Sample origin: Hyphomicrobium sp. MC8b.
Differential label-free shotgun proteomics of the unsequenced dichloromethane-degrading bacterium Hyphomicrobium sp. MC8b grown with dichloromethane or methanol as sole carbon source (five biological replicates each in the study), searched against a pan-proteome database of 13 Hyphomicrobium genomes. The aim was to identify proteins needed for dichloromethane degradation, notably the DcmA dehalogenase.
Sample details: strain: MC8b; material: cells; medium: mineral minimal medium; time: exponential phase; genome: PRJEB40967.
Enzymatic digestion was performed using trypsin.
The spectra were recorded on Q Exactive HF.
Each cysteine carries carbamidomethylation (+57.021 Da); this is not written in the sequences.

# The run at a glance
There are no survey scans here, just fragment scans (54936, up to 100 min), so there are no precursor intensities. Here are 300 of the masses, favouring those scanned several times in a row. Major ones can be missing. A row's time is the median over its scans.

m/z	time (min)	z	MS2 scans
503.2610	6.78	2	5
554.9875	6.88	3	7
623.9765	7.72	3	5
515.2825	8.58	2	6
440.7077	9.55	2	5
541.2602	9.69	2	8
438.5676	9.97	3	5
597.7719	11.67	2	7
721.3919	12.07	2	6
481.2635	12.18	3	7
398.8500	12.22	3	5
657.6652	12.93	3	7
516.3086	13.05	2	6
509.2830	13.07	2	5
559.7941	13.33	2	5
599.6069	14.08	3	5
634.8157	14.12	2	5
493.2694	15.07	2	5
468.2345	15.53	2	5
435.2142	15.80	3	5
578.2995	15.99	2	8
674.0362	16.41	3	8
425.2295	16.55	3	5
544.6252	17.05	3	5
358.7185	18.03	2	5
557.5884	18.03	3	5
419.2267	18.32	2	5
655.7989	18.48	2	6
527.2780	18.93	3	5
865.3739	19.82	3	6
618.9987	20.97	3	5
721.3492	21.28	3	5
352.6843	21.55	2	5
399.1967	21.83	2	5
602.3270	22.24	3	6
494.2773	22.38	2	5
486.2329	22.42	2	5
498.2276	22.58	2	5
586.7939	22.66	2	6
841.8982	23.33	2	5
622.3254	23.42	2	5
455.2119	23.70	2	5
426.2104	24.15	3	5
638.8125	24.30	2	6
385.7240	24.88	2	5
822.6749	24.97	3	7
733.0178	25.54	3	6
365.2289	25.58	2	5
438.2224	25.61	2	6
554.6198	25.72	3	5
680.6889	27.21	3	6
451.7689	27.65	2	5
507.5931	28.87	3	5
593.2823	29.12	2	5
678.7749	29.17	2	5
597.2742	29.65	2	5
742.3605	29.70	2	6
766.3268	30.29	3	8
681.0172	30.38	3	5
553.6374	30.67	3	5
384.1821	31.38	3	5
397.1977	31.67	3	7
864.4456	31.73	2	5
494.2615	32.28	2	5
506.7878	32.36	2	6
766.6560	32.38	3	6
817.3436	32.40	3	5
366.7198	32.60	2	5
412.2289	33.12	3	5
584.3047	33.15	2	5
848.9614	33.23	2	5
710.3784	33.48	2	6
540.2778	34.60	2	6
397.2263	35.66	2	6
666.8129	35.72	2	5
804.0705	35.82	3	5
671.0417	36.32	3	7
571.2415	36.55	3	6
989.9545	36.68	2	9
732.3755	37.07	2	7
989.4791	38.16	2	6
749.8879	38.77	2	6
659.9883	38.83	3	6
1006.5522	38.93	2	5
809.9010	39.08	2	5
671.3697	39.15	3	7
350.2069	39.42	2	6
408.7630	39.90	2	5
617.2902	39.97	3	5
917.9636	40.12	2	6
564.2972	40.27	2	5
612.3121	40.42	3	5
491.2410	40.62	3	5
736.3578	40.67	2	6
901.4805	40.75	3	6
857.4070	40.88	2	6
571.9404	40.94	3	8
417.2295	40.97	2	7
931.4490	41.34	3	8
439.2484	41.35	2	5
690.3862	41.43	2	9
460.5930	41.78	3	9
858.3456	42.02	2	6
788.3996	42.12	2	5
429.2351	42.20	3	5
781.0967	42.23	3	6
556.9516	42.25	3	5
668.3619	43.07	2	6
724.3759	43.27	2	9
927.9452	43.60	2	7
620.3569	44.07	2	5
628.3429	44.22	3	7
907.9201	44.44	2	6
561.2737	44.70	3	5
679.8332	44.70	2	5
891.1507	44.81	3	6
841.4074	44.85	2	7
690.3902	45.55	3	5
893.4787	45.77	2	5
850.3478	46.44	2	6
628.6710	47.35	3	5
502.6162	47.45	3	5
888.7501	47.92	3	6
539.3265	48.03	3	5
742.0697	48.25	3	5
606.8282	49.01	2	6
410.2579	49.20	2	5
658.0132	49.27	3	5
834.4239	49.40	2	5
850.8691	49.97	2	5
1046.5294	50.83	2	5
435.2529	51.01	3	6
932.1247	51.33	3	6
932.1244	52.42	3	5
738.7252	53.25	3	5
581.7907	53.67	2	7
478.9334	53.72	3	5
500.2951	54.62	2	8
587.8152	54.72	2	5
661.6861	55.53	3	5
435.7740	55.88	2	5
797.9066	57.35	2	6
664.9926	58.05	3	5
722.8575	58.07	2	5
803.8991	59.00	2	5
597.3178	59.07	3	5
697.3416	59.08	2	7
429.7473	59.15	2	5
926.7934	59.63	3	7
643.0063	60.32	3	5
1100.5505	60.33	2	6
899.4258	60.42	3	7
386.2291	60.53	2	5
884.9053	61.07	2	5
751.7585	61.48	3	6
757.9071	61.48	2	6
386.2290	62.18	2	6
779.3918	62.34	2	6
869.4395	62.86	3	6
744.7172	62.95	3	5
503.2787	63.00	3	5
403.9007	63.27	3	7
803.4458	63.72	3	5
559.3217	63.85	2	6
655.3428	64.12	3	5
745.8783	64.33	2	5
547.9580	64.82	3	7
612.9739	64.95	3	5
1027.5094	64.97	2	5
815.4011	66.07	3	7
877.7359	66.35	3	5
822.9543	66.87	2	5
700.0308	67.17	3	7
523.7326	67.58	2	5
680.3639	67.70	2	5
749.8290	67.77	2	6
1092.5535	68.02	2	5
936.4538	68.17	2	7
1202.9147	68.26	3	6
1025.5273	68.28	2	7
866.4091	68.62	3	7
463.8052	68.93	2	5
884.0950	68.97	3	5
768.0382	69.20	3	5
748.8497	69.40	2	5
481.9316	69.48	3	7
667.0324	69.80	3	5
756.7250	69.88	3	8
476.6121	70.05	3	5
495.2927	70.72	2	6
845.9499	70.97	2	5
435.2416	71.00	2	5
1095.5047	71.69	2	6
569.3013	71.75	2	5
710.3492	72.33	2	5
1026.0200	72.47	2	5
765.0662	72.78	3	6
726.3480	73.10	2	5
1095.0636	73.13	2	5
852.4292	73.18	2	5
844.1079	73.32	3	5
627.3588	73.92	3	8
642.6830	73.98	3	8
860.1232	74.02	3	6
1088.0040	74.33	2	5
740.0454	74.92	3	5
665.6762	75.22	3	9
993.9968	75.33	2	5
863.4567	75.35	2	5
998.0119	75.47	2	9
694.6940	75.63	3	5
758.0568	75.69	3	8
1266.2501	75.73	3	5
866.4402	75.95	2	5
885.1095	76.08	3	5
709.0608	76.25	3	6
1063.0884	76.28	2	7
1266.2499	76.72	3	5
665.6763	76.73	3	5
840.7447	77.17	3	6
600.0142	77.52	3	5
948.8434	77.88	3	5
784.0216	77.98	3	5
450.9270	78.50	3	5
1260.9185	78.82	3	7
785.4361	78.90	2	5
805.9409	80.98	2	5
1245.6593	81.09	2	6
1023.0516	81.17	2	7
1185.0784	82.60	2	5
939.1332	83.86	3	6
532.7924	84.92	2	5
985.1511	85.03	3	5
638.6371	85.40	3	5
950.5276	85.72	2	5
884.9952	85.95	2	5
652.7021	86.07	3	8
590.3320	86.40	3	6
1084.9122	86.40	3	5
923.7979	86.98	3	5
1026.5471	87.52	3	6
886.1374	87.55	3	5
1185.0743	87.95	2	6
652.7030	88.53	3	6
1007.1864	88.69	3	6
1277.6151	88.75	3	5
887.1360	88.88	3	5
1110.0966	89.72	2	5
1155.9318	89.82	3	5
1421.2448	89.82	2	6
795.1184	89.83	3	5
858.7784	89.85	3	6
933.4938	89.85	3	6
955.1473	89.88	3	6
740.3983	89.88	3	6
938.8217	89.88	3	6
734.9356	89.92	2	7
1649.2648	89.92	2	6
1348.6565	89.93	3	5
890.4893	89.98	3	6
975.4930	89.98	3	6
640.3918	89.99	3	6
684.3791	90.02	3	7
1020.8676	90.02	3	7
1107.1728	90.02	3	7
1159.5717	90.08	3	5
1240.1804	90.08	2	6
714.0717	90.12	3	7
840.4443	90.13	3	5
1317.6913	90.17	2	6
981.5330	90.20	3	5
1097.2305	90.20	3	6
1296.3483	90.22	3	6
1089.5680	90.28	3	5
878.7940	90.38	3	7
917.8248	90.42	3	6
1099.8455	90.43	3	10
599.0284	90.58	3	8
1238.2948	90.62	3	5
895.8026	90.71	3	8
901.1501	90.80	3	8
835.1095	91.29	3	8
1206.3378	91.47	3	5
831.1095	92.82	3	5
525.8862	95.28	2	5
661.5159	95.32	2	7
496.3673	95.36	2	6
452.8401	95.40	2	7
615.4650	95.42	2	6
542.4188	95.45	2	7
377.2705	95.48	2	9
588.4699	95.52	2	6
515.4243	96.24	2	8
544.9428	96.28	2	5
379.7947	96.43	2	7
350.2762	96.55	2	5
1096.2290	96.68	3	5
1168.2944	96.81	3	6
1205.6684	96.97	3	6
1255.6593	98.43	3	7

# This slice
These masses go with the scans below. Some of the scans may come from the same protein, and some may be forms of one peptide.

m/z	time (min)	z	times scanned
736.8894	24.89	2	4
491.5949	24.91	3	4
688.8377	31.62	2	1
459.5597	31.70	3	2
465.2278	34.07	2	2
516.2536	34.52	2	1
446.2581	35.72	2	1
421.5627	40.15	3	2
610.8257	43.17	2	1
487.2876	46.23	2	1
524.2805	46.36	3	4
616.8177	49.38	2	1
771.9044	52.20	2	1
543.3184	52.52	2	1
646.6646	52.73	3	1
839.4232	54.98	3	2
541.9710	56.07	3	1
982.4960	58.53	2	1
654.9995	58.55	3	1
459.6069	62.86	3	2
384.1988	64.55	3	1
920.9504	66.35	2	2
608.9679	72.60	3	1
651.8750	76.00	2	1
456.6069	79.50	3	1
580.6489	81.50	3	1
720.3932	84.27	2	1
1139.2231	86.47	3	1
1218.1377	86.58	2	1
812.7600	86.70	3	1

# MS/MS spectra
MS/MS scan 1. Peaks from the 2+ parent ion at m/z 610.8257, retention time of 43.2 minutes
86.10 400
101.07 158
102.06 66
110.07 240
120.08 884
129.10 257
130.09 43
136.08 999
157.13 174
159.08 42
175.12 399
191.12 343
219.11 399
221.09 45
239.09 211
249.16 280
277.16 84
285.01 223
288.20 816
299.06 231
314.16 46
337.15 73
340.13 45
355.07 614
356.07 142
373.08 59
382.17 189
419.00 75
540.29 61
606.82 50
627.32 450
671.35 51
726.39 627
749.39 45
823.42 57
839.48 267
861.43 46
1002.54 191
Match: FAYIVSHDLR, near certain
Source protein: histidine kinase (SAMN04488557_2493, A0A1I7NKA0, Hyphomicrobium facile)
Fragment assignments: y1 = 175.12, y2 = 288.20, y4 = 540.29, y5 = 627.32, y5^2+ = 314.16, y6 = 726.39, y7 = 839.48, y8 = 1002.54, b2 = 219.11, b3 = 382.17, a2 = 191.12, internal YI-CO = 249.16, internal YI = 277.16, internal SHD = 340.13, immonium L/I = 86.10, immonium H = 110.07, immonium F = 120.08, immonium Y = 136.08

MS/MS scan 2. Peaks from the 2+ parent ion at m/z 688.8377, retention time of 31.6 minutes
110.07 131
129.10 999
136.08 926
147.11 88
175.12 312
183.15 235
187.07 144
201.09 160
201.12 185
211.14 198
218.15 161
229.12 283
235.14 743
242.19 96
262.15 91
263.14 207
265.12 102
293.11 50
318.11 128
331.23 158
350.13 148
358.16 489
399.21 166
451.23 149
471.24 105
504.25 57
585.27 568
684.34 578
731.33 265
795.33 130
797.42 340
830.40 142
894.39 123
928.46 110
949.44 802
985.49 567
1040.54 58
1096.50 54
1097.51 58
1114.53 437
Match: VYEGMIVGEHSR, near certain
Source protein: Large ribosomal subunit assembly factor BipA (bipA, A0A1I7NT25, Hyphomicrobium facile)
Fragment assignments: y1 = 175.12, y2 = 262.15, y3 = 399.21, y5 = 585.27, y6 = 684.34, y7 = 797.42, y8 = 928.46, y9 = 985.49, y10 = 1114.53, b2 = 263.14, b10-H2O = 1097.51, a2 = 235.14, internal EG = 187.07, internal YE-CO = 265.12, internal YE = 293.11, internal EGM = 318.11, internal YEG = 350.13, immonium H = 110.07, immonium Y = 136.08

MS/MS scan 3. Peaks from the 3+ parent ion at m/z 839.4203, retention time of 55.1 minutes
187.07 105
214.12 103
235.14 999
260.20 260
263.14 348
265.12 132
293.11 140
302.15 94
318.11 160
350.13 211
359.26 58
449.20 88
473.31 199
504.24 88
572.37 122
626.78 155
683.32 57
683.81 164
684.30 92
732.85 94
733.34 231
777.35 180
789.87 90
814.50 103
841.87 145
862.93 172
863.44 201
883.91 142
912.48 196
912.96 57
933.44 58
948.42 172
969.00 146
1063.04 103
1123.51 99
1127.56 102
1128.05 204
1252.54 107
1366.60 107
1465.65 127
Match: VYEGMIVGEHSRENDLEVNVVK, very likely
Source protein: Large ribosomal subunit assembly factor BipA (bipA, A0A1I7NT25, Hyphomicrobium facile)
Fragment assignments: y15^2+ = 862.93, y16^2+ = 912.48, y17^2+ = 969.00, y19^2+ = 1063.04, y20^2+ = 1127.56, b2 = 263.14, b4 = 449.20, a2 = 235.14, internal GMI = 302.15, internal EGM = 318.11, internal YEG = 350.13, y15^2+ M+1 = 863.44, y20^2+ M+1 = 1128.05

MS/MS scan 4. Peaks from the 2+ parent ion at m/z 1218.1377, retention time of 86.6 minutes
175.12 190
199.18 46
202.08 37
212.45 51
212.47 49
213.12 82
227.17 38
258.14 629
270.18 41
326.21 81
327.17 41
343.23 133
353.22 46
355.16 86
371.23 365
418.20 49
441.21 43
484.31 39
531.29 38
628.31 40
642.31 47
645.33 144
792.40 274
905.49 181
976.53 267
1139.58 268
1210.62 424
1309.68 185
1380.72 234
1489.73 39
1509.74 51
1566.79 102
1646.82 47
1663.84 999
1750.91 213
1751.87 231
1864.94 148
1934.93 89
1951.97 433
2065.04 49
Match: TGVLISNSPGEAVAYAIFNLQDR, near certain
Source protein: Large ribosomal subunit assembly factor BipA (bipA, A0A1I7NT25, Hyphomicrobium facile)
Fragment assignments: y1 = 175.12, y3 = 418.20, y4 = 531.29, y5 = 645.33, y6 = 792.40, y7 = 905.49, y8 = 976.53, y9 = 1139.58, y10 = 1210.62, y11 = 1309.68, y12 = 1380.72, y14 = 1566.79, y15 = 1663.84, y17 = 1864.94, y18 = 1951.97, y19 = 2065.04, b3 = 258.14, b4 = 371.23, b5 = 484.31, y5-NH3 = 628.31, y15-NH3 = 1646.82, y18-NH3 = 1934.93, b4-H2O = 353.22, a4 = 343.23, internal LI-CO = 199.18, internal SN = 202.08, internal LI = 227.17, internal GVL = 270.18, internal PGEA = 355.16

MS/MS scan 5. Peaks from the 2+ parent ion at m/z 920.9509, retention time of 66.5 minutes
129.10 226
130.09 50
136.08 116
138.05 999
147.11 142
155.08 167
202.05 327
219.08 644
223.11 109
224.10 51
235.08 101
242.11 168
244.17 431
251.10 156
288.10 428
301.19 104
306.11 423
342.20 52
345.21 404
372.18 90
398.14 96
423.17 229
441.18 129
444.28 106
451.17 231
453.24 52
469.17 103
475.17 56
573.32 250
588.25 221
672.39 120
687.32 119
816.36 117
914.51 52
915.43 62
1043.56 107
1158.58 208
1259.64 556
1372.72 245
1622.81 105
Match: AM[Oxidation]SYITDEELVEVTPK, near certain
Source protein: Large ribosomal subunit assembly factor BipA (bipA, A0A1I7NT25, Hyphomicrobium facile)
Fragment assignments: y1 = 147.11, y2 = 244.17, y3 = 345.21, y4 = 444.28, y5 = 573.32, y6 = 672.39, y8 = 914.51, y9 = 1043.56, y10 = 1158.58, y11 = 1259.64, y12 = 1372.72, y14 = 1622.81, b2 = 219.08, b3 = 306.11, b4 = 469.17, y1-H2O = 129.10, y1-NH3 = 130.09, b2-CH4SO = 155.08, b3-CH4SO = 242.11, b3-H2O = 288.10, b4-H2O = 451.17, a4 = 441.18, internal SY-CO = 223.11, internal M[Oxidation]S = 235.08, internal SY = 251.10, internal ELV = 342.20, internal EEL = 372.18, internal M[Oxidation]SY = 398.14, internal TDEE = 475.17, immonium Y = 136.08

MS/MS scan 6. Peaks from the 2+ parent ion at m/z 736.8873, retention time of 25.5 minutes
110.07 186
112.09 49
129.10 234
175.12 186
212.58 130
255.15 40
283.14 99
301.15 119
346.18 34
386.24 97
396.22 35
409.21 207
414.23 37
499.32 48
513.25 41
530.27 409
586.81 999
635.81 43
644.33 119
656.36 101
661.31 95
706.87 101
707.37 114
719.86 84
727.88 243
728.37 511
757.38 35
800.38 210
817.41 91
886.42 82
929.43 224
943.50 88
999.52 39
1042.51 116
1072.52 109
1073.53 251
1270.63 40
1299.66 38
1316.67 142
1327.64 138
Match: KGDLLEMRPSGGGR, near certain
Source protein: Large ribosomal subunit assembly factor BipA (bipA, A0A1I7NT25, Hyphomicrobium facile)
Fragment assignments: y1 = 175.12, y4 = 346.18, y6 = 530.27, y8 = 817.41, y8^2+ = 409.21, y11^2+ = 586.81, y12^2+ = 644.33, b3 = 301.15, b4 = 414.23, b6 = 656.36, b8 = 943.50, y6-NH3 = 513.25, y8-NH3 = 800.38, y9-NH3 = 929.43, y10-NH3 = 1042.51, y12-NH3 = 1270.63, y12-NH3^2+ = 635.81, y13-NH3 = 1327.64, b3-H2O = 283.14, b4-H2O = 396.22, a4 = 386.24, p-H2O^2+ = 727.88, p-NH3^2+ = 728.37, immonium R-NH3 = 112.09

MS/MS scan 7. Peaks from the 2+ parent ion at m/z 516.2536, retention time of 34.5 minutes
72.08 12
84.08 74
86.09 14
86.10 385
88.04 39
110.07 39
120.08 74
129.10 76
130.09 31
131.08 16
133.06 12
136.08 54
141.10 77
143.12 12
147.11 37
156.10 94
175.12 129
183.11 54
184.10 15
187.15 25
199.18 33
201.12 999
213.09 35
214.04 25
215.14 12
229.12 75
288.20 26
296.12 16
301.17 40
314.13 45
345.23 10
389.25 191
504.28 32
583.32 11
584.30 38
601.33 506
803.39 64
Match: DISDPDTIR, near certain
Source protein: Bifunctional uridylyltransferase/uridylyl-removing enzyme (glnD, A0A1I7NTU2, Hyphomicrobium facile)
Fragment assignments: y1 = 175.12, y2 = 288.20, y3 = 389.25, y4 = 504.28, y5 = 601.33, y5^2+ = 301.17, y7 = 803.39, b2 = 229.12, y5-H2O = 583.32, y5-NH3 = 584.30, a1 = 88.04, a2 = 201.12, internal TI-CO = 187.15, internal DP = 213.09, internal TI = 215.14, internal PDT-H2O = 296.12, internal PDT = 314.13, immonium L/I = 86.10

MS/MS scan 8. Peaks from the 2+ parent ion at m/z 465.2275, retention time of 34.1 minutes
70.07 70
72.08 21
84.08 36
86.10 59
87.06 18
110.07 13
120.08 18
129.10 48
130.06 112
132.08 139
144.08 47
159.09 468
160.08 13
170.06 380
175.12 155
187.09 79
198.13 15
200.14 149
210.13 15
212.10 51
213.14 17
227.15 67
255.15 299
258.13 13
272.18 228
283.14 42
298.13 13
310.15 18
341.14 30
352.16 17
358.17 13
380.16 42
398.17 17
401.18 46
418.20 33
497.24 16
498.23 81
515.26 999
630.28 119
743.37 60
Match: WLDPNER, near certain
Source protein: Large ribosomal subunit assembly factor BipA (bipA, A0A1I7NT25, Hyphomicrobium facile)
Fragment assignments: y1 = 175.12, y3 = 418.20, y4 = 515.26, y4^2+ = 258.13, y5 = 630.28, y6 = 743.37, y3-NH3 = 401.18, y4-H2O = 497.24, y4-NH3 = 498.23, a2 = 272.18, internal PN = 212.10, immonium P = 70.07, immonium L/I = 86.10, immonium N = 87.06, immonium W = 159.09

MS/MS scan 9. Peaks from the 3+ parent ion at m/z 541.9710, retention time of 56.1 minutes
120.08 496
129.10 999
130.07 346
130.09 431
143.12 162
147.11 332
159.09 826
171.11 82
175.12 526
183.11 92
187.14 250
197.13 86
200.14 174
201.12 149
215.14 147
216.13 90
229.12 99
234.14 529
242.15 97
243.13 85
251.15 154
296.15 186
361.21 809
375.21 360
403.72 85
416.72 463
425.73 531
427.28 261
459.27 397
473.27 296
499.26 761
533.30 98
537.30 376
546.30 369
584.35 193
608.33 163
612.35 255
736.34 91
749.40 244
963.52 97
Match: GGLRDLHTLQWLSK, near certain
Source protein: a variant or close relative of Bifunctional uridylyltransferase/uridylyl-removing enzyme (glnD, A0A1I7NTU2, Hyphomicrobium facile)
Fragment assignments: y1 = 147.11, y2 = 234.14, y4 = 533.30, b5 = 499.26, b6 = 612.35, b7 = 749.40, b7^2+ = 375.21, b8^2+ = 425.73, b10^2+ = 546.30, y1-H2O = 129.10, y1-NH3 = 130.09, y2-H2O = 216.13, b8-H2O^2+ = 416.72, b9-H2O^2+ = 473.27, b10-H2O^2+ = 537.30, a3 = 200.14, a6 = 584.35, internal GL-CO = 143.12, internal GL = 171.11, internal LS-H2O = 183.11, internal TL-CO = 187.14, internal TL-H2O = 197.13, internal LS = 201.12, internal TL = 215.14, internal DL = 229.12, internal LQ = 242.15, internal LH = 251.15, immonium W = 159.09

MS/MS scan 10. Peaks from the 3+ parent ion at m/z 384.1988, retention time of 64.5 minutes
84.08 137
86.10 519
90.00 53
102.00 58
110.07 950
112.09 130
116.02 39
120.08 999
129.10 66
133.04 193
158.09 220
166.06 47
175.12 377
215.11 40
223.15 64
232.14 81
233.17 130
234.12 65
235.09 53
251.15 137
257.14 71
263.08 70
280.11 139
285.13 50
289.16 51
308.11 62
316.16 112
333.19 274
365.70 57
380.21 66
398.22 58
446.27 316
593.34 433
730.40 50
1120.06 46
Match: CFLHFLTGR, near certain
Source protein: Bifunctional uridylyltransferase/uridylyl-removing enzyme (glnD, A0A1I7NTU2, Hyphomicrobium facile)
Fragment assignments: y1 = 175.12, y2 = 232.14, y3 = 333.19, y4 = 446.27, y5 = 593.34, y6 = 730.40, y6^2+ = 365.70, b2 = 308.11, y1-NH3 = 158.09, y2-NH3 = 215.11, y3-NH3 = 316.16, a1 = 133.04, a2 = 280.11, internal LH-CO = 223.15, internal LH = 251.15, internal HF-CO = 257.14, internal HF = 285.13, internal FLH = 398.22, immonium L/I = 86.10, immonium H = 110.07, immonium R-NH3 = 112.09, immonium F = 120.08

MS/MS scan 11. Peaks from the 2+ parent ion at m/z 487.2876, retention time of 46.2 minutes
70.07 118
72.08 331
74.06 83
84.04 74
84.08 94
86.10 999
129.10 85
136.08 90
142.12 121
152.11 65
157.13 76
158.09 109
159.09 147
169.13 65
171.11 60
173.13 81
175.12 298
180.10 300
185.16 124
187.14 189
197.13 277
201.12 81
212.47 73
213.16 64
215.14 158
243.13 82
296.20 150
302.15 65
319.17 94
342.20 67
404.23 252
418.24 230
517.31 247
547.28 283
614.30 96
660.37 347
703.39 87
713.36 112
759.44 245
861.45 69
Match: LTVLEVSGR, likely; LTVIEVSGR, long shot
The sequence fits with Ile and with Leu.
Source protein: Bifunctional uridylyltransferase/uridylyl-removing enzyme (glnD, A0A1I7NTU2, Hyphomicrobium facile)
Fragment assignments under the best match: y1 = 175.12, y3 = 319.17, y4 = 418.24, y5 = 547.28, y6 = 660.37, y7 = 759.44, b2 = 215.14, y1-NH3 = 158.09, y3-NH3 = 302.15, b2-H2O = 197.13, b3-H2O = 296.20, a2 = 187.14, internal TV-CO = 173.13, internal VL-CO = 185.16, internal TV = 201.12, internal VL = 213.16, internal LE = 243.13, internal VLE = 342.20, immonium V = 72.08, immonium T = 74.06, immonium E-H2O = 84.04, immonium L/I = 86.10

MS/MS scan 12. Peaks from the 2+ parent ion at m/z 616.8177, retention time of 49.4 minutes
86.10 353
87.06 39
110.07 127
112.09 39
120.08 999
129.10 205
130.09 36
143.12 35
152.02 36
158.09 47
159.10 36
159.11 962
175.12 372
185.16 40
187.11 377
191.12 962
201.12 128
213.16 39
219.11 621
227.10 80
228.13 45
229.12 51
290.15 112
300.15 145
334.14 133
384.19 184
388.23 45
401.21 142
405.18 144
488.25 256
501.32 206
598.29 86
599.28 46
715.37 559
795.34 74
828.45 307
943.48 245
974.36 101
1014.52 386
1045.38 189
Match: AFAN[Deamidated]IVQSPER, near certain
Source protein: Bifunctional uridylyltransferase/uridylyl-removing enzyme (glnD, A0A1I7NTU2, Hyphomicrobium facile)
Fragment assignments: y1 = 175.12, y3 = 401.21, y4 = 488.25, y6 = 715.37, y7 = 828.45, y8 = 943.48, y9 = 1014.52, b2 = 219.11, b3 = 290.15, b4 = 405.18, y1-NH3 = 158.09, y3-NH3 = 384.19, y5-H2O = 598.29, a2 = 191.12, internal IV-CO = 185.16, internal N[Deamidated]I-CO = 201.12, internal IV = 213.16, internal PE = 227.10, internal VQ = 228.13, internal N[Deamidated]I = 229.12, internal AN[Deamidated]I = 300.15, internal FAN[Deamidated] = 334.14, immonium L/I = 86.10, immonium R-NH3 = 112.09, immonium F = 120.08

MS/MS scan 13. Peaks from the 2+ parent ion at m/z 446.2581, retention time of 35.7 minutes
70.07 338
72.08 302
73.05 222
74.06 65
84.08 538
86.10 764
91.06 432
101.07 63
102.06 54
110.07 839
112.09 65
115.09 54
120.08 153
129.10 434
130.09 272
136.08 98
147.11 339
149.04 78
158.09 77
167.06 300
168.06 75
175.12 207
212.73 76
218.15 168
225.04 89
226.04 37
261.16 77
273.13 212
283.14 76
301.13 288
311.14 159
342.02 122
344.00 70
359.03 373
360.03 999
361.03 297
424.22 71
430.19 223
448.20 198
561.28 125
Match: HYFLIAK, near certain
Source protein: Bifunctional uridylyltransferase/uridylyl-removing enzyme (glnD, A0A1I7NTU2, Hyphomicrobium facile)
Fragment assignments: y1 = 147.11, y2 = 218.15, b2 = 301.13, b3 = 448.20, b4 = 561.28, y1-H2O = 129.10, y1-NH3 = 130.09, b3-H2O = 430.19, a2 = 273.13, internal YFL = 424.22, immonium K-NH3 = 84.08, immonium L/I = 86.10, immonium H = 110.07, immonium F = 120.08, immonium Y = 136.08

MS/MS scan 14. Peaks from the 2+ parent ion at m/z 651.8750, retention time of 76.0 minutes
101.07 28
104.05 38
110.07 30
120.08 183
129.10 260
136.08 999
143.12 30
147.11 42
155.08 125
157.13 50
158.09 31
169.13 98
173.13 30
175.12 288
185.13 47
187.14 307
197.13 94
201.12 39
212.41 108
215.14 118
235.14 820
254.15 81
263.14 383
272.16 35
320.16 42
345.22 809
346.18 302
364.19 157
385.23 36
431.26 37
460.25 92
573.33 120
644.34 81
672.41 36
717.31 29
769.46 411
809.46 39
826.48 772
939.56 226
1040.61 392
Match: YVTIGPLVDGLR, near certain
Source protein: RND family efflux transporter, MFP subunit (SAMN04488557_4173, A0A1I7NWV2, Hyphomicrobium facile)
Fragment assignments: y1 = 175.12, y3 = 345.22, y4 = 460.25, y6 = 672.41, y7 = 769.46, y7^2+ = 385.23, y8 = 826.48, y9 = 939.56, y10 = 1040.61, b2 = 263.14, b3 = 364.19, y1-NH3 = 158.09, y8-NH3 = 809.46, b3-H2O = 346.18, a2 = 235.14, internal GP = 155.08, internal VT-CO = 173.13, internal TI-CO = 187.14, internal TI-H2O = 197.13, internal VT = 201.12, internal TI = 215.14, internal TIG-H2O = 254.15, internal TIG = 272.16, immonium Y = 136.08

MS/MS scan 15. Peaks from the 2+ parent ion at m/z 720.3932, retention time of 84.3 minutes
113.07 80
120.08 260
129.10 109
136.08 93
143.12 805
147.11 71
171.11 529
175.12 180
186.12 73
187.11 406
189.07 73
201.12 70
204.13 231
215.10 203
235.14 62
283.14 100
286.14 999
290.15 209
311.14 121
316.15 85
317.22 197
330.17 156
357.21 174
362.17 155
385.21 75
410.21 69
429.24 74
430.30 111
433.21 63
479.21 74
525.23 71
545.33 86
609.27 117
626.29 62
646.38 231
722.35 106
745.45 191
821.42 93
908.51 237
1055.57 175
Match: no peptide assigned

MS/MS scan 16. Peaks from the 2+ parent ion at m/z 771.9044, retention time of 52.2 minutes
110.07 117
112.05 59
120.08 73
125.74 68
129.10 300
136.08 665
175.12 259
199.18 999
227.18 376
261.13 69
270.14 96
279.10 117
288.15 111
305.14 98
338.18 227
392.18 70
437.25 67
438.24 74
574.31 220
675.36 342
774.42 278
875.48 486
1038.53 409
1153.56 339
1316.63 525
Match: LIYDYTVTHVYR, near certain
Source protein: Bifunctional uridylyltransferase/uridylyl-removing enzyme (glnD, A0A1I7NTU2, Hyphomicrobium facile)
Fragment assignments: y1 = 175.12, y2 = 338.18, y3 = 437.25, y4 = 574.31, y5 = 675.36, y6 = 774.42, y7 = 875.48, y7^2+ = 438.24, y8 = 1038.53, y9 = 1153.56, y10 = 1316.63, b2 = 227.18, a2 = 199.18, internal YD = 279.10, internal IYD = 392.18, immonium H = 110.07, immonium Y = 136.08

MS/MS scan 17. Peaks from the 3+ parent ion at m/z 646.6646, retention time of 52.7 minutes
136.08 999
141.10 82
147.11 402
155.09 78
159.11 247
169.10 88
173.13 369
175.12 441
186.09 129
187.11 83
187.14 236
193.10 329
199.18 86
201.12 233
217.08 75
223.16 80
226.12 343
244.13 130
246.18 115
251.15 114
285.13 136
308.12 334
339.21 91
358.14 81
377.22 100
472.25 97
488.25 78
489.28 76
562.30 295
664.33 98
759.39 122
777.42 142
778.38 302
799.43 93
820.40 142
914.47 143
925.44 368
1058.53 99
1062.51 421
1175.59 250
Match: VSGYLDKIHFTDGQMVK, near certain
Source protein: RND family efflux transporter, MFP subunit (SAMN04488557_4173, A0A1I7NWV2, Hyphomicrobium facile)
Fragment assignments: y1 = 147.11, y2 = 246.18, y3 = 377.22, y5 = 562.30, y7 = 778.38, y8 = 925.44, y9 = 1062.51, y10 = 1175.59, b2 = 187.11, b3 = 244.13, y4-NH3 = 488.25, b2-H2O = 169.10, b3-H2O = 226.12, a2 = 159.11, internal GQ = 186.09, internal TD = 217.08, internal IH-CO = 223.16, internal IH = 251.15, internal HF = 285.13, internal SGY = 308.12, immonium Y = 136.08

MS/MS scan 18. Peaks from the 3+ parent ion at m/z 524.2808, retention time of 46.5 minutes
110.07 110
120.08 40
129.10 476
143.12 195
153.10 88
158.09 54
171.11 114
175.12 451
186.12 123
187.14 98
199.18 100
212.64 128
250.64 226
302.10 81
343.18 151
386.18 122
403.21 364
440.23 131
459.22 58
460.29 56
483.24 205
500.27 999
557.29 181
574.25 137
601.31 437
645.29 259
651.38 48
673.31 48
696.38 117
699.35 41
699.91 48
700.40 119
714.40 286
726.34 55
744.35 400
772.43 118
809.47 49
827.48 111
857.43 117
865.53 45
Match: ASGKDDAVLLTPPMR, near certain
Source protein: Large ribosomal subunit assembly factor BipA (bipA, A0A1I7NT25, Hyphomicrobium facile)
Fragment assignments: y1 = 175.12, y3 = 403.21, y4 = 500.27, y4^2+ = 250.64, y5 = 601.31, y6 = 714.40, y7 = 827.48, b5 = 459.22, b6 = 574.25, b7 = 645.29, b8 = 744.35, b9 = 857.43, y1-NH3 = 158.09, y3-NH3 = 386.18, y4-NH3 = 483.24, y6-H2O = 696.38, y7-H2O = 809.47, b8-H2O = 726.34, internal AV-CO = 143.12, internal AV = 171.11, internal GK = 186.12, internal DDA = 302.10

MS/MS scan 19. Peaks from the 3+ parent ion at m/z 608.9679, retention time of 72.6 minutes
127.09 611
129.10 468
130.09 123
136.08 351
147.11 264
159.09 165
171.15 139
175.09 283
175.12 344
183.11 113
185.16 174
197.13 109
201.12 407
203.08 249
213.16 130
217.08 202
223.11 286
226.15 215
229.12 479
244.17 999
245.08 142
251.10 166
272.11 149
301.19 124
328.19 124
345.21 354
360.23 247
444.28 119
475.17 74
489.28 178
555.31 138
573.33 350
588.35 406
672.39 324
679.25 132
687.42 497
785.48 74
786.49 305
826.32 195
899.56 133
Relative to scan 5, this peptide measures about 16.01 Da lighter. Shared peaks include that scan's y1, y2, y3, y4, y5 and y6.
Match: AMSYITDEELVEVTPK, near certain
Source protein: Large ribosomal subunit assembly factor BipA (bipA, A0A1I7NT25, Hyphomicrobium facile)
Fragment assignments: y1 = 147.11, y2 = 244.17, y3 = 345.21, y4 = 444.28, y5 = 573.33, y6 = 672.39, y7 = 785.48, b2 = 203.08, y1-H2O = 129.10, y1-NH3 = 130.09, y2-H2O = 226.15, y3-NH3 = 328.19, y5-H2O = 555.31, b3-H2O = 272.11, a2 = 175.09, internal TDEE = 475.17, immonium Y = 136.08

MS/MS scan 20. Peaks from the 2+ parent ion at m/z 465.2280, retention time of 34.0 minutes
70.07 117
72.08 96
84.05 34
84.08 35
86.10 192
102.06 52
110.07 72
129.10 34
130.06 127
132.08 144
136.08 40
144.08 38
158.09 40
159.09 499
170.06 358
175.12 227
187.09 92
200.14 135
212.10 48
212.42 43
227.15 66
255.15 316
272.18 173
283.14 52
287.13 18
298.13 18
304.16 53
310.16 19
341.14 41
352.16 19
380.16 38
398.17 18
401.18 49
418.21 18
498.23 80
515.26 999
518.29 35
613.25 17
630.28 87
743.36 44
The same precursor as scan 8 and at about the same time. Recurring here: scan 8's y1, y3, y4, y5 and y6.
Match: WLDPNER, near certain
Source protein: Large ribosomal subunit assembly factor BipA (bipA, A0A1I7NT25, Hyphomicrobium facile)
Fragment assignments: y1 = 175.12, y2 = 304.16, y3 = 418.21, y4 = 515.26, y5 = 630.28, y6 = 743.36, y1-NH3 = 158.09, y2-NH3 = 287.13, y3-NH3 = 401.18, y4-NH3 = 498.23, a2 = 272.18, internal PN = 212.10, internal PNE = 341.14, immonium P = 70.07, immonium E-H2O = 84.05, immonium L/I = 86.10, immonium E = 102.06, immonium W = 159.09

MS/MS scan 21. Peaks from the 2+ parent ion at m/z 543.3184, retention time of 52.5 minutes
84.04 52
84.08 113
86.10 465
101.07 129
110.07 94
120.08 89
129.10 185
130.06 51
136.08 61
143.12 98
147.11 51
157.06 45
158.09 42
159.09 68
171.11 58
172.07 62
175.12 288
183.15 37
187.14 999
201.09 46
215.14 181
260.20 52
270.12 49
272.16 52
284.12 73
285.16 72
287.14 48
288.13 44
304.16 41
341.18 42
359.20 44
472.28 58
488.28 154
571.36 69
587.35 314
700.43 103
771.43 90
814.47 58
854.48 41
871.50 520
Match: TLGNIVAIER, near certain
Source protein: Bifunctional uridylyltransferase/uridylyl-removing enzyme (glnD, A0A1I7NTU2, Hyphomicrobium facile)
Fragment assignments: y1 = 175.12, y2 = 304.16, y4 = 488.28, y5 = 587.35, y6 = 700.43, y7 = 814.47, y8 = 871.50, b2 = 215.14, y1-NH3 = 158.09, y2-NH3 = 287.14, y8-NH3 = 854.48, a2 = 187.14, internal LG-CO = 143.12, internal LG = 171.11, internal GN = 172.07, internal LGN = 285.16, immonium E-H2O = 84.04, immonium L/I = 86.10

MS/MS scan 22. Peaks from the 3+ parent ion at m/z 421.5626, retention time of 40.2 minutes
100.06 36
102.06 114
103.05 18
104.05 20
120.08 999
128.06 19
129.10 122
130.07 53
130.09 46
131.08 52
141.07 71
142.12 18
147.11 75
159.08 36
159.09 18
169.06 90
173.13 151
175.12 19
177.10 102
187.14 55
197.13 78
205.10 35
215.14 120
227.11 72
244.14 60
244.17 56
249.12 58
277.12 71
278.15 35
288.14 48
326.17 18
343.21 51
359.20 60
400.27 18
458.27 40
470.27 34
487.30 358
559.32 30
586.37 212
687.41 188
Match: EGFELTVSRPK, near certain
Source protein: Large ribosomal subunit assembly factor BipA (bipA, A0A1I7NT25, Hyphomicrobium facile)
Fragment assignments: y1 = 147.11, y2 = 244.17, y3 = 400.27, y4 = 487.30, y5 = 586.37, y6 = 687.41, y1-H2O = 129.10, y1-NH3 = 130.09, y4-NH3 = 470.27, b2-H2O = 169.06, a1 = 102.06, a2 = 159.08, internal GF-CO = 177.10, internal LT-CO = 187.14, internal LT-H2O = 197.13, internal GF = 205.10, internal LT = 215.14, internal SR = 244.14, internal FE-CO = 249.12, internal FE = 277.12, internal VSR = 343.21, immonium F = 120.08

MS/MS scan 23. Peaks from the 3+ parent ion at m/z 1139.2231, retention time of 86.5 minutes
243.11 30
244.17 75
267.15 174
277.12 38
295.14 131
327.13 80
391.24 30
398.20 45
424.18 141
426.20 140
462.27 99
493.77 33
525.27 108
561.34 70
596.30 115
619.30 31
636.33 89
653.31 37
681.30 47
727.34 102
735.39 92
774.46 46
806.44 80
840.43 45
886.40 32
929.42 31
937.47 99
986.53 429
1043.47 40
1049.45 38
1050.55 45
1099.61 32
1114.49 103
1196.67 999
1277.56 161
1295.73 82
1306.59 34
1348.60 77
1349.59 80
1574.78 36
Match: none found

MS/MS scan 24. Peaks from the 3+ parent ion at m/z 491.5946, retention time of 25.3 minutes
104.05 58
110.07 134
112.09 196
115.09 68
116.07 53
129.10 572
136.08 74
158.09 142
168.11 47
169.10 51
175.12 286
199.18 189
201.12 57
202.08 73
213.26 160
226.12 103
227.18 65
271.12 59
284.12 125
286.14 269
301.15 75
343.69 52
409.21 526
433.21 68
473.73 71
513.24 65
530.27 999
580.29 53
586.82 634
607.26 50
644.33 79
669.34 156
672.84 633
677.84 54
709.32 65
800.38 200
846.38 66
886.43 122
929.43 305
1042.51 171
The same neutral mass as scan 6, in a different charge state and at about the same time. The peaks in common include scan 6's b3, y1, y6, y8^2+, y11^2+ and y12^2+.
Match: KGDLLEMRPSGGGR, near certain
Source protein: Large ribosomal subunit assembly factor BipA (bipA, A0A1I7NT25, Hyphomicrobium facile)
Fragment assignments: y1 = 175.12, y5 = 433.21, y6 = 530.27, y7^2+ = 343.69, y8^2+ = 409.21, y9^2+ = 473.73, y11^2+ = 586.82, y12^2+ = 644.33, y13^2+ = 672.84, b3 = 301.15, y1-NH3 = 158.09, y6-NH3 = 513.24, y7-NH3 = 669.34, y8-NH3 = 800.38, y9-NH3 = 929.43, y10-NH3 = 1042.51, b2-H2O = 168.11, b2-NH3 = 169.10, b3-NH3 = 284.12, internal LL-CO = 199.18, internal SGG = 202.08, internal LL = 227.18, internal GDL = 286.14, immonium M = 104.05, immonium R-NH3 = 112.09

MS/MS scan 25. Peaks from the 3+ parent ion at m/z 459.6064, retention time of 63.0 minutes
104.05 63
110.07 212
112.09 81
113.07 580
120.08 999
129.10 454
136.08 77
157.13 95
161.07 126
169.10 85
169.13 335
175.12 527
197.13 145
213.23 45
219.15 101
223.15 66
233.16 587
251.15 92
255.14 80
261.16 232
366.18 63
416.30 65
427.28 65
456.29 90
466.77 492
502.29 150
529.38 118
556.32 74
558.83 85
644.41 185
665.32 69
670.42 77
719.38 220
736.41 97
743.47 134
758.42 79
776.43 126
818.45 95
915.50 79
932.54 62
Match: IFLAPVYELRR, near certain
Fragment assignments: y1 = 175.12, y5 = 736.41, y7 = 932.54, y7^2+ = 466.77, y8^2+ = 502.29, y9^2+ = 558.83, b2 = 261.16, y4-NH3 = 556.32, y5-NH3 = 719.38, y6-NH3 = 818.45, b4-H2O = 427.28, b8-H2O = 915.50, a2 = 233.16, internal AP = 169.10, internal PV-CO = 169.13, internal PV = 197.13, internal PVYELR = 758.42, immonium R-NH3 = 112.09, immonium F = 120.08, immonium Y = 136.08

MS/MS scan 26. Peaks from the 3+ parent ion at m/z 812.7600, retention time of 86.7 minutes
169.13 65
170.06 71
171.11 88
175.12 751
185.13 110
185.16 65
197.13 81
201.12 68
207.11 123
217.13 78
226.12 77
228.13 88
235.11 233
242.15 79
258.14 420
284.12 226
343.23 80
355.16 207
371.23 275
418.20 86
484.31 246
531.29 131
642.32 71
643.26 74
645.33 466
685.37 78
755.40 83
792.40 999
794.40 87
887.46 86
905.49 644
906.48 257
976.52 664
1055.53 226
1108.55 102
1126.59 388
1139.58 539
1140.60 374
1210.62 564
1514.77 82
Match: TGVLISNSPGEAVAYAIFNLQDR at M+1, near certain
Source protein: Large ribosomal subunit assembly factor BipA (bipA, A0A1I7NT25, Hyphomicrobium facile)
Fragment assignments: y1 = 175.12, y3 = 418.20, y4 = 531.29, y5 = 645.33, y6 = 792.40, y7 = 905.49, y8 = 976.52, y9 = 1139.58, y10 = 1210.62, y13^2+ = 755.40, b3 = 258.14, b4 = 371.23, b5 = 484.31, b11 = 1055.53, b12 = 1126.59, y7-H2O = 887.46, b12-H2O = 1108.55, a4 = 343.23, internal AV = 171.11, internal AI = 185.13, internal IS = 201.12, internal AY-CO = 207.11, internal NL = 228.13, internal AY = 235.11, internal LQ = 242.15, internal PGE = 284.12, internal PGEA = 355.16

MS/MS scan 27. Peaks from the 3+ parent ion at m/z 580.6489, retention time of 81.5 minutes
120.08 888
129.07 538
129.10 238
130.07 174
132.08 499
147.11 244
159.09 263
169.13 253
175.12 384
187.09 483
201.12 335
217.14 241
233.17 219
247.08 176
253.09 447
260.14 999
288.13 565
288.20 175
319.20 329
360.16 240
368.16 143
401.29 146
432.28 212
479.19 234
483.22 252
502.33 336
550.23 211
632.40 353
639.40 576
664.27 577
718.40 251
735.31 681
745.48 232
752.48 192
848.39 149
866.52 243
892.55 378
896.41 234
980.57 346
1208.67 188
Match: ADPEANHIFLSLLTAK, very likely
Source protein: a variant or close relative of Bifunctional uridylyltransferase/uridylyl-removing enzyme (glnD, A0A1I7NTU2, Hyphomicrobium facile)
Fragment assignments: y1 = 147.11, y3 = 319.20, y4 = 432.28, y6 = 632.40, y7 = 745.48, y8 = 892.55, b7 = 735.31, b7^2+ = 368.16, b8 = 848.39, y1-H2O = 129.10, y2-NH3 = 201.12, immonium F = 120.08

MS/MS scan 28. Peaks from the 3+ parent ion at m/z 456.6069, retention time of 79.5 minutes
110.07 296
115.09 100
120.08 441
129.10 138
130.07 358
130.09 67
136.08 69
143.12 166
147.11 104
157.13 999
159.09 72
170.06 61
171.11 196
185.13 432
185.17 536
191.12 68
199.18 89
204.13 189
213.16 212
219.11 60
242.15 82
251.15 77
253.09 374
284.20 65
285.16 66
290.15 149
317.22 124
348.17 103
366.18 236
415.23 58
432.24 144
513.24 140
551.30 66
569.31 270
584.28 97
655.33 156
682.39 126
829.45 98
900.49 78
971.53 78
Match: ALLVAAFIHDIGK, likely; ALLVAAFLHDIGK, long shot
The sequence fits with Ile and with Leu.
Source protein: Bifunctional uridylyltransferase/uridylyl-removing enzyme (glnD, A0A1I7NTU2, Hyphomicrobium facile)
Fragment assignments under the best match: y1 = 147.11, y2 = 204.13, y3 = 317.22, y4 = 432.24, y5 = 569.31, y5^2+ = 285.16, y6 = 682.39, y7 = 829.45, y7^2+ = 415.23, y8 = 900.49, y9 = 971.53, b2 = 185.13, y1-H2O = 129.10, y1-NH3 = 130.09, y5-H2O = 551.30, a2 = 157.13, internal VA-CO = 143.12, internal VA = 171.11, internal LV-CO = 185.17, internal AF-CO = 191.12, internal LV = 213.16, internal AF = 219.11, internal VAA = 242.15, internal IH = 251.15, internal HD = 253.09, internal LVA = 284.20, internal AAF = 290.15, internal IHD = 366.18, internal FIHD = 513.24, immonium H = 110.07, immonium F = 120.08

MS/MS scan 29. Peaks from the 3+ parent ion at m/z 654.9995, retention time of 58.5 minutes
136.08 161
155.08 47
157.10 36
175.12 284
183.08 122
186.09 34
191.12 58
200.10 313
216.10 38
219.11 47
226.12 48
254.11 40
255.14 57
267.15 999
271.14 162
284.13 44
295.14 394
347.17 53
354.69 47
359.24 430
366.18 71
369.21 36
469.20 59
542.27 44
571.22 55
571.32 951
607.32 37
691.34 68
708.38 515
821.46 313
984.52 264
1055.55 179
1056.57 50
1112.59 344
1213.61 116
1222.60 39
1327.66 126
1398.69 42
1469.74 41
Match: FFAQAANTGAYLHPDAIR, near certain
Source protein: Bifunctional uridylyltransferase/uridylyl-removing enzyme (glnD, A0A1I7NTU2, Hyphomicrobium facile)
Fragment assignments: y1 = 175.12, y3 = 359.24, y5 = 571.32, y6 = 708.38, y6^2+ = 354.69, y7 = 821.46, y8 = 984.52, y9 = 1055.55, y10 = 1112.59, y11 = 1213.61, y11^2+ = 607.32, y12 = 1327.66, y13 = 1398.69, y14 = 1469.74, b2 = 295.14, b3 = 366.18, y6-NH3 = 691.34, a2 = 267.15, internal AN = 186.09, internal FA-CO = 191.12, internal AQ = 200.10, internal NT = 216.10, internal FA = 219.11, internal AQA = 271.14, internal PDA = 284.13, internal FAQ = 347.17, immonium Y = 136.08

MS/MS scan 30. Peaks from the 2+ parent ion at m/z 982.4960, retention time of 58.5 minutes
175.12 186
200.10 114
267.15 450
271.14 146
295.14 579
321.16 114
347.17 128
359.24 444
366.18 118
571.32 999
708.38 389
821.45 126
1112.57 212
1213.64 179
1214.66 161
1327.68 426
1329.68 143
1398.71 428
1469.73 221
Match: FFAQAANTGAYLHPDAIR at M+1, near certain
Source protein: Bifunctional uridylyltransferase/uridylyl-removing enzyme (glnD, A0A1I7NTU2, Hyphomicrobium facile)
Fragment assignments: y1 = 175.12, y3 = 359.24, y5 = 571.32, y6 = 708.38, y7 = 821.45, y10 = 1112.57, y11 = 1213.64, y12 = 1327.68, y13 = 1398.71, y14 = 1469.73, b2 = 295.14, b3 = 366.18, a2 = 267.15, internal AQ = 200.10, internal AQA = 271.14, internal FAQ = 347.17

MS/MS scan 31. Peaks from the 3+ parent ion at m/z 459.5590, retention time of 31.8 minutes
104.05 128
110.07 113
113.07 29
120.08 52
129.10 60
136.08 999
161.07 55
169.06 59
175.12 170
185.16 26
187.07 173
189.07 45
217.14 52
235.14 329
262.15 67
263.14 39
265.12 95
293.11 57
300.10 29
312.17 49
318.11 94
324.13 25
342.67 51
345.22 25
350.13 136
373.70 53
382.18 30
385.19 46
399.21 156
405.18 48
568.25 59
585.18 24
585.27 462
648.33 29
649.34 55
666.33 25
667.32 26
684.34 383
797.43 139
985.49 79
The same neutral mass as scan 2, at another charge and at about the same time. The peaks in common include scan 2's b2, y1, y2, y3, y5, y6, y7 and y9.
Match: VYEGMIVGEHSR, near certain
Source protein: Large ribosomal subunit assembly factor BipA (bipA, A0A1I7NT25, Hyphomicrobium facile)
Fragment assignments: y1 = 175.12, y2 = 262.15, y3 = 399.21, y5 = 585.27, y6 = 684.34, y6^2+ = 342.67, y7 = 797.43, y9 = 985.49, b2 = 263.14, y3-NH3 = 382.18, y5-NH3 = 568.25, y6-H2O = 666.33, y6-NH3 = 667.32, a2 = 235.14, internal GM-CO = 161.07, internal EG-H2O = 169.06, internal EG = 187.07, internal GM = 189.07, internal YE-CO = 265.12, internal YE = 293.11, internal EGM-H2O = 300.10, internal EGM = 318.11, internal GEH = 324.13, internal YEG = 350.13, immonium M = 104.05, immonium H = 110.07, immonium Y = 136.08

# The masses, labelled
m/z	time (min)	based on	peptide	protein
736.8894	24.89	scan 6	KGDLLEMRPSGGGR	bipA
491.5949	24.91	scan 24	KGDLLEMRPSGGGR	bipA
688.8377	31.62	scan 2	VYEGMIVGEHSR	bipA
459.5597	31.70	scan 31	VYEGMIVGEHSR	bipA
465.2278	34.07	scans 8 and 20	WLDPNER	bipA
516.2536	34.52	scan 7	DISDPDTIR	glnD
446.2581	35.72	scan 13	HYFLIAK	glnD
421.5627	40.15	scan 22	EGFELTVSRPK	bipA
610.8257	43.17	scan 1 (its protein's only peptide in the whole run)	FAYIVSHDLR	histidine kinase (A0A1I7NKA0) (rests on one peptide)
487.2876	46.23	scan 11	LTVLEVSGR (I or L uncertain)	glnD
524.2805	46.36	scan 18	ASGKDDAVLLTPPMR	bipA
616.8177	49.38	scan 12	AFAN[Deamidated]IVQSPER	glnD
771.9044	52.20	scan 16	LIYDYTVTHVYR	glnD
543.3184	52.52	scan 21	TLGNIVAIER	glnD
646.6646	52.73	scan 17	VSGYLDKIHFTDGQMVK	RND family efflux transporter, MFP subunit (A0A1I7NWV2)
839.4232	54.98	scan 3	VYEGMIVGEHSRENDLEVNVVK	bipA
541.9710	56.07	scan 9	GGLRDLHTLQWLSK	a variant or close relative of glnD
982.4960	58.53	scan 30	FFAQAANTGAYLHPDAIR at M+1	glnD
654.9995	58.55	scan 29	FFAQAANTGAYLHPDAIR	glnD
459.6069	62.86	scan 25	IFLAPVYELRR	-
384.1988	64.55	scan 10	CFLHFLTGR	glnD
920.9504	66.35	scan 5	AM[Oxidation]SYITDEELVEVTPK	bipA
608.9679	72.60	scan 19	AMSYITDEELVEVTPK	bipA
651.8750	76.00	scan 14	YVTIGPLVDGLR	RND family efflux transporter, MFP subunit (A0A1I7NWV2)
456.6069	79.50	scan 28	ALLVAAFIHDIGK (I or L uncertain)	glnD
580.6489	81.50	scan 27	ADPEANHIFLSLLTAK	a variant or close relative of glnD
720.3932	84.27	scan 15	not assigned	-
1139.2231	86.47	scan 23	not assigned	-
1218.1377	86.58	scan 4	TGVLISNSPGEAVAYAIFNLQDR	bipA
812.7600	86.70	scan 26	TGVLISNSPGEAVAYAIFNLQDR at M+1	bipA

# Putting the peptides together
- Scans 2, 3, 4, 5, 6, 8, 18, 19, 20, 22, 24, 26 and 31: 8 peptides of Large ribosomal subunit assembly factor BipA (bipA, A0A1I7NT25, Hyphomicrobium facile). These scans cover residues 374-384, 423-436, 484-506, 517-538, 547-561, 567-582 and 590-596 of its 612 residues.
- Scans 7, 9, 10, 11, 12, 13, 16, 21, 27, 28, 29 and 30: 11 peptides of Bifunctional uridylyltransferase/uridylyl-removing enzyme (glnD, A0A1I7NTU2, Hyphomicrobium facile) or of its close relatives.
- Scans 14 and 17: 2 peptides of RND family efflux transporter, MFP subunit (SAMN04488557_4173, A0A1I7NWV2, Hyphomicrobium facile). These scans cover residues 122-138 and 390-401 of its 446 residues.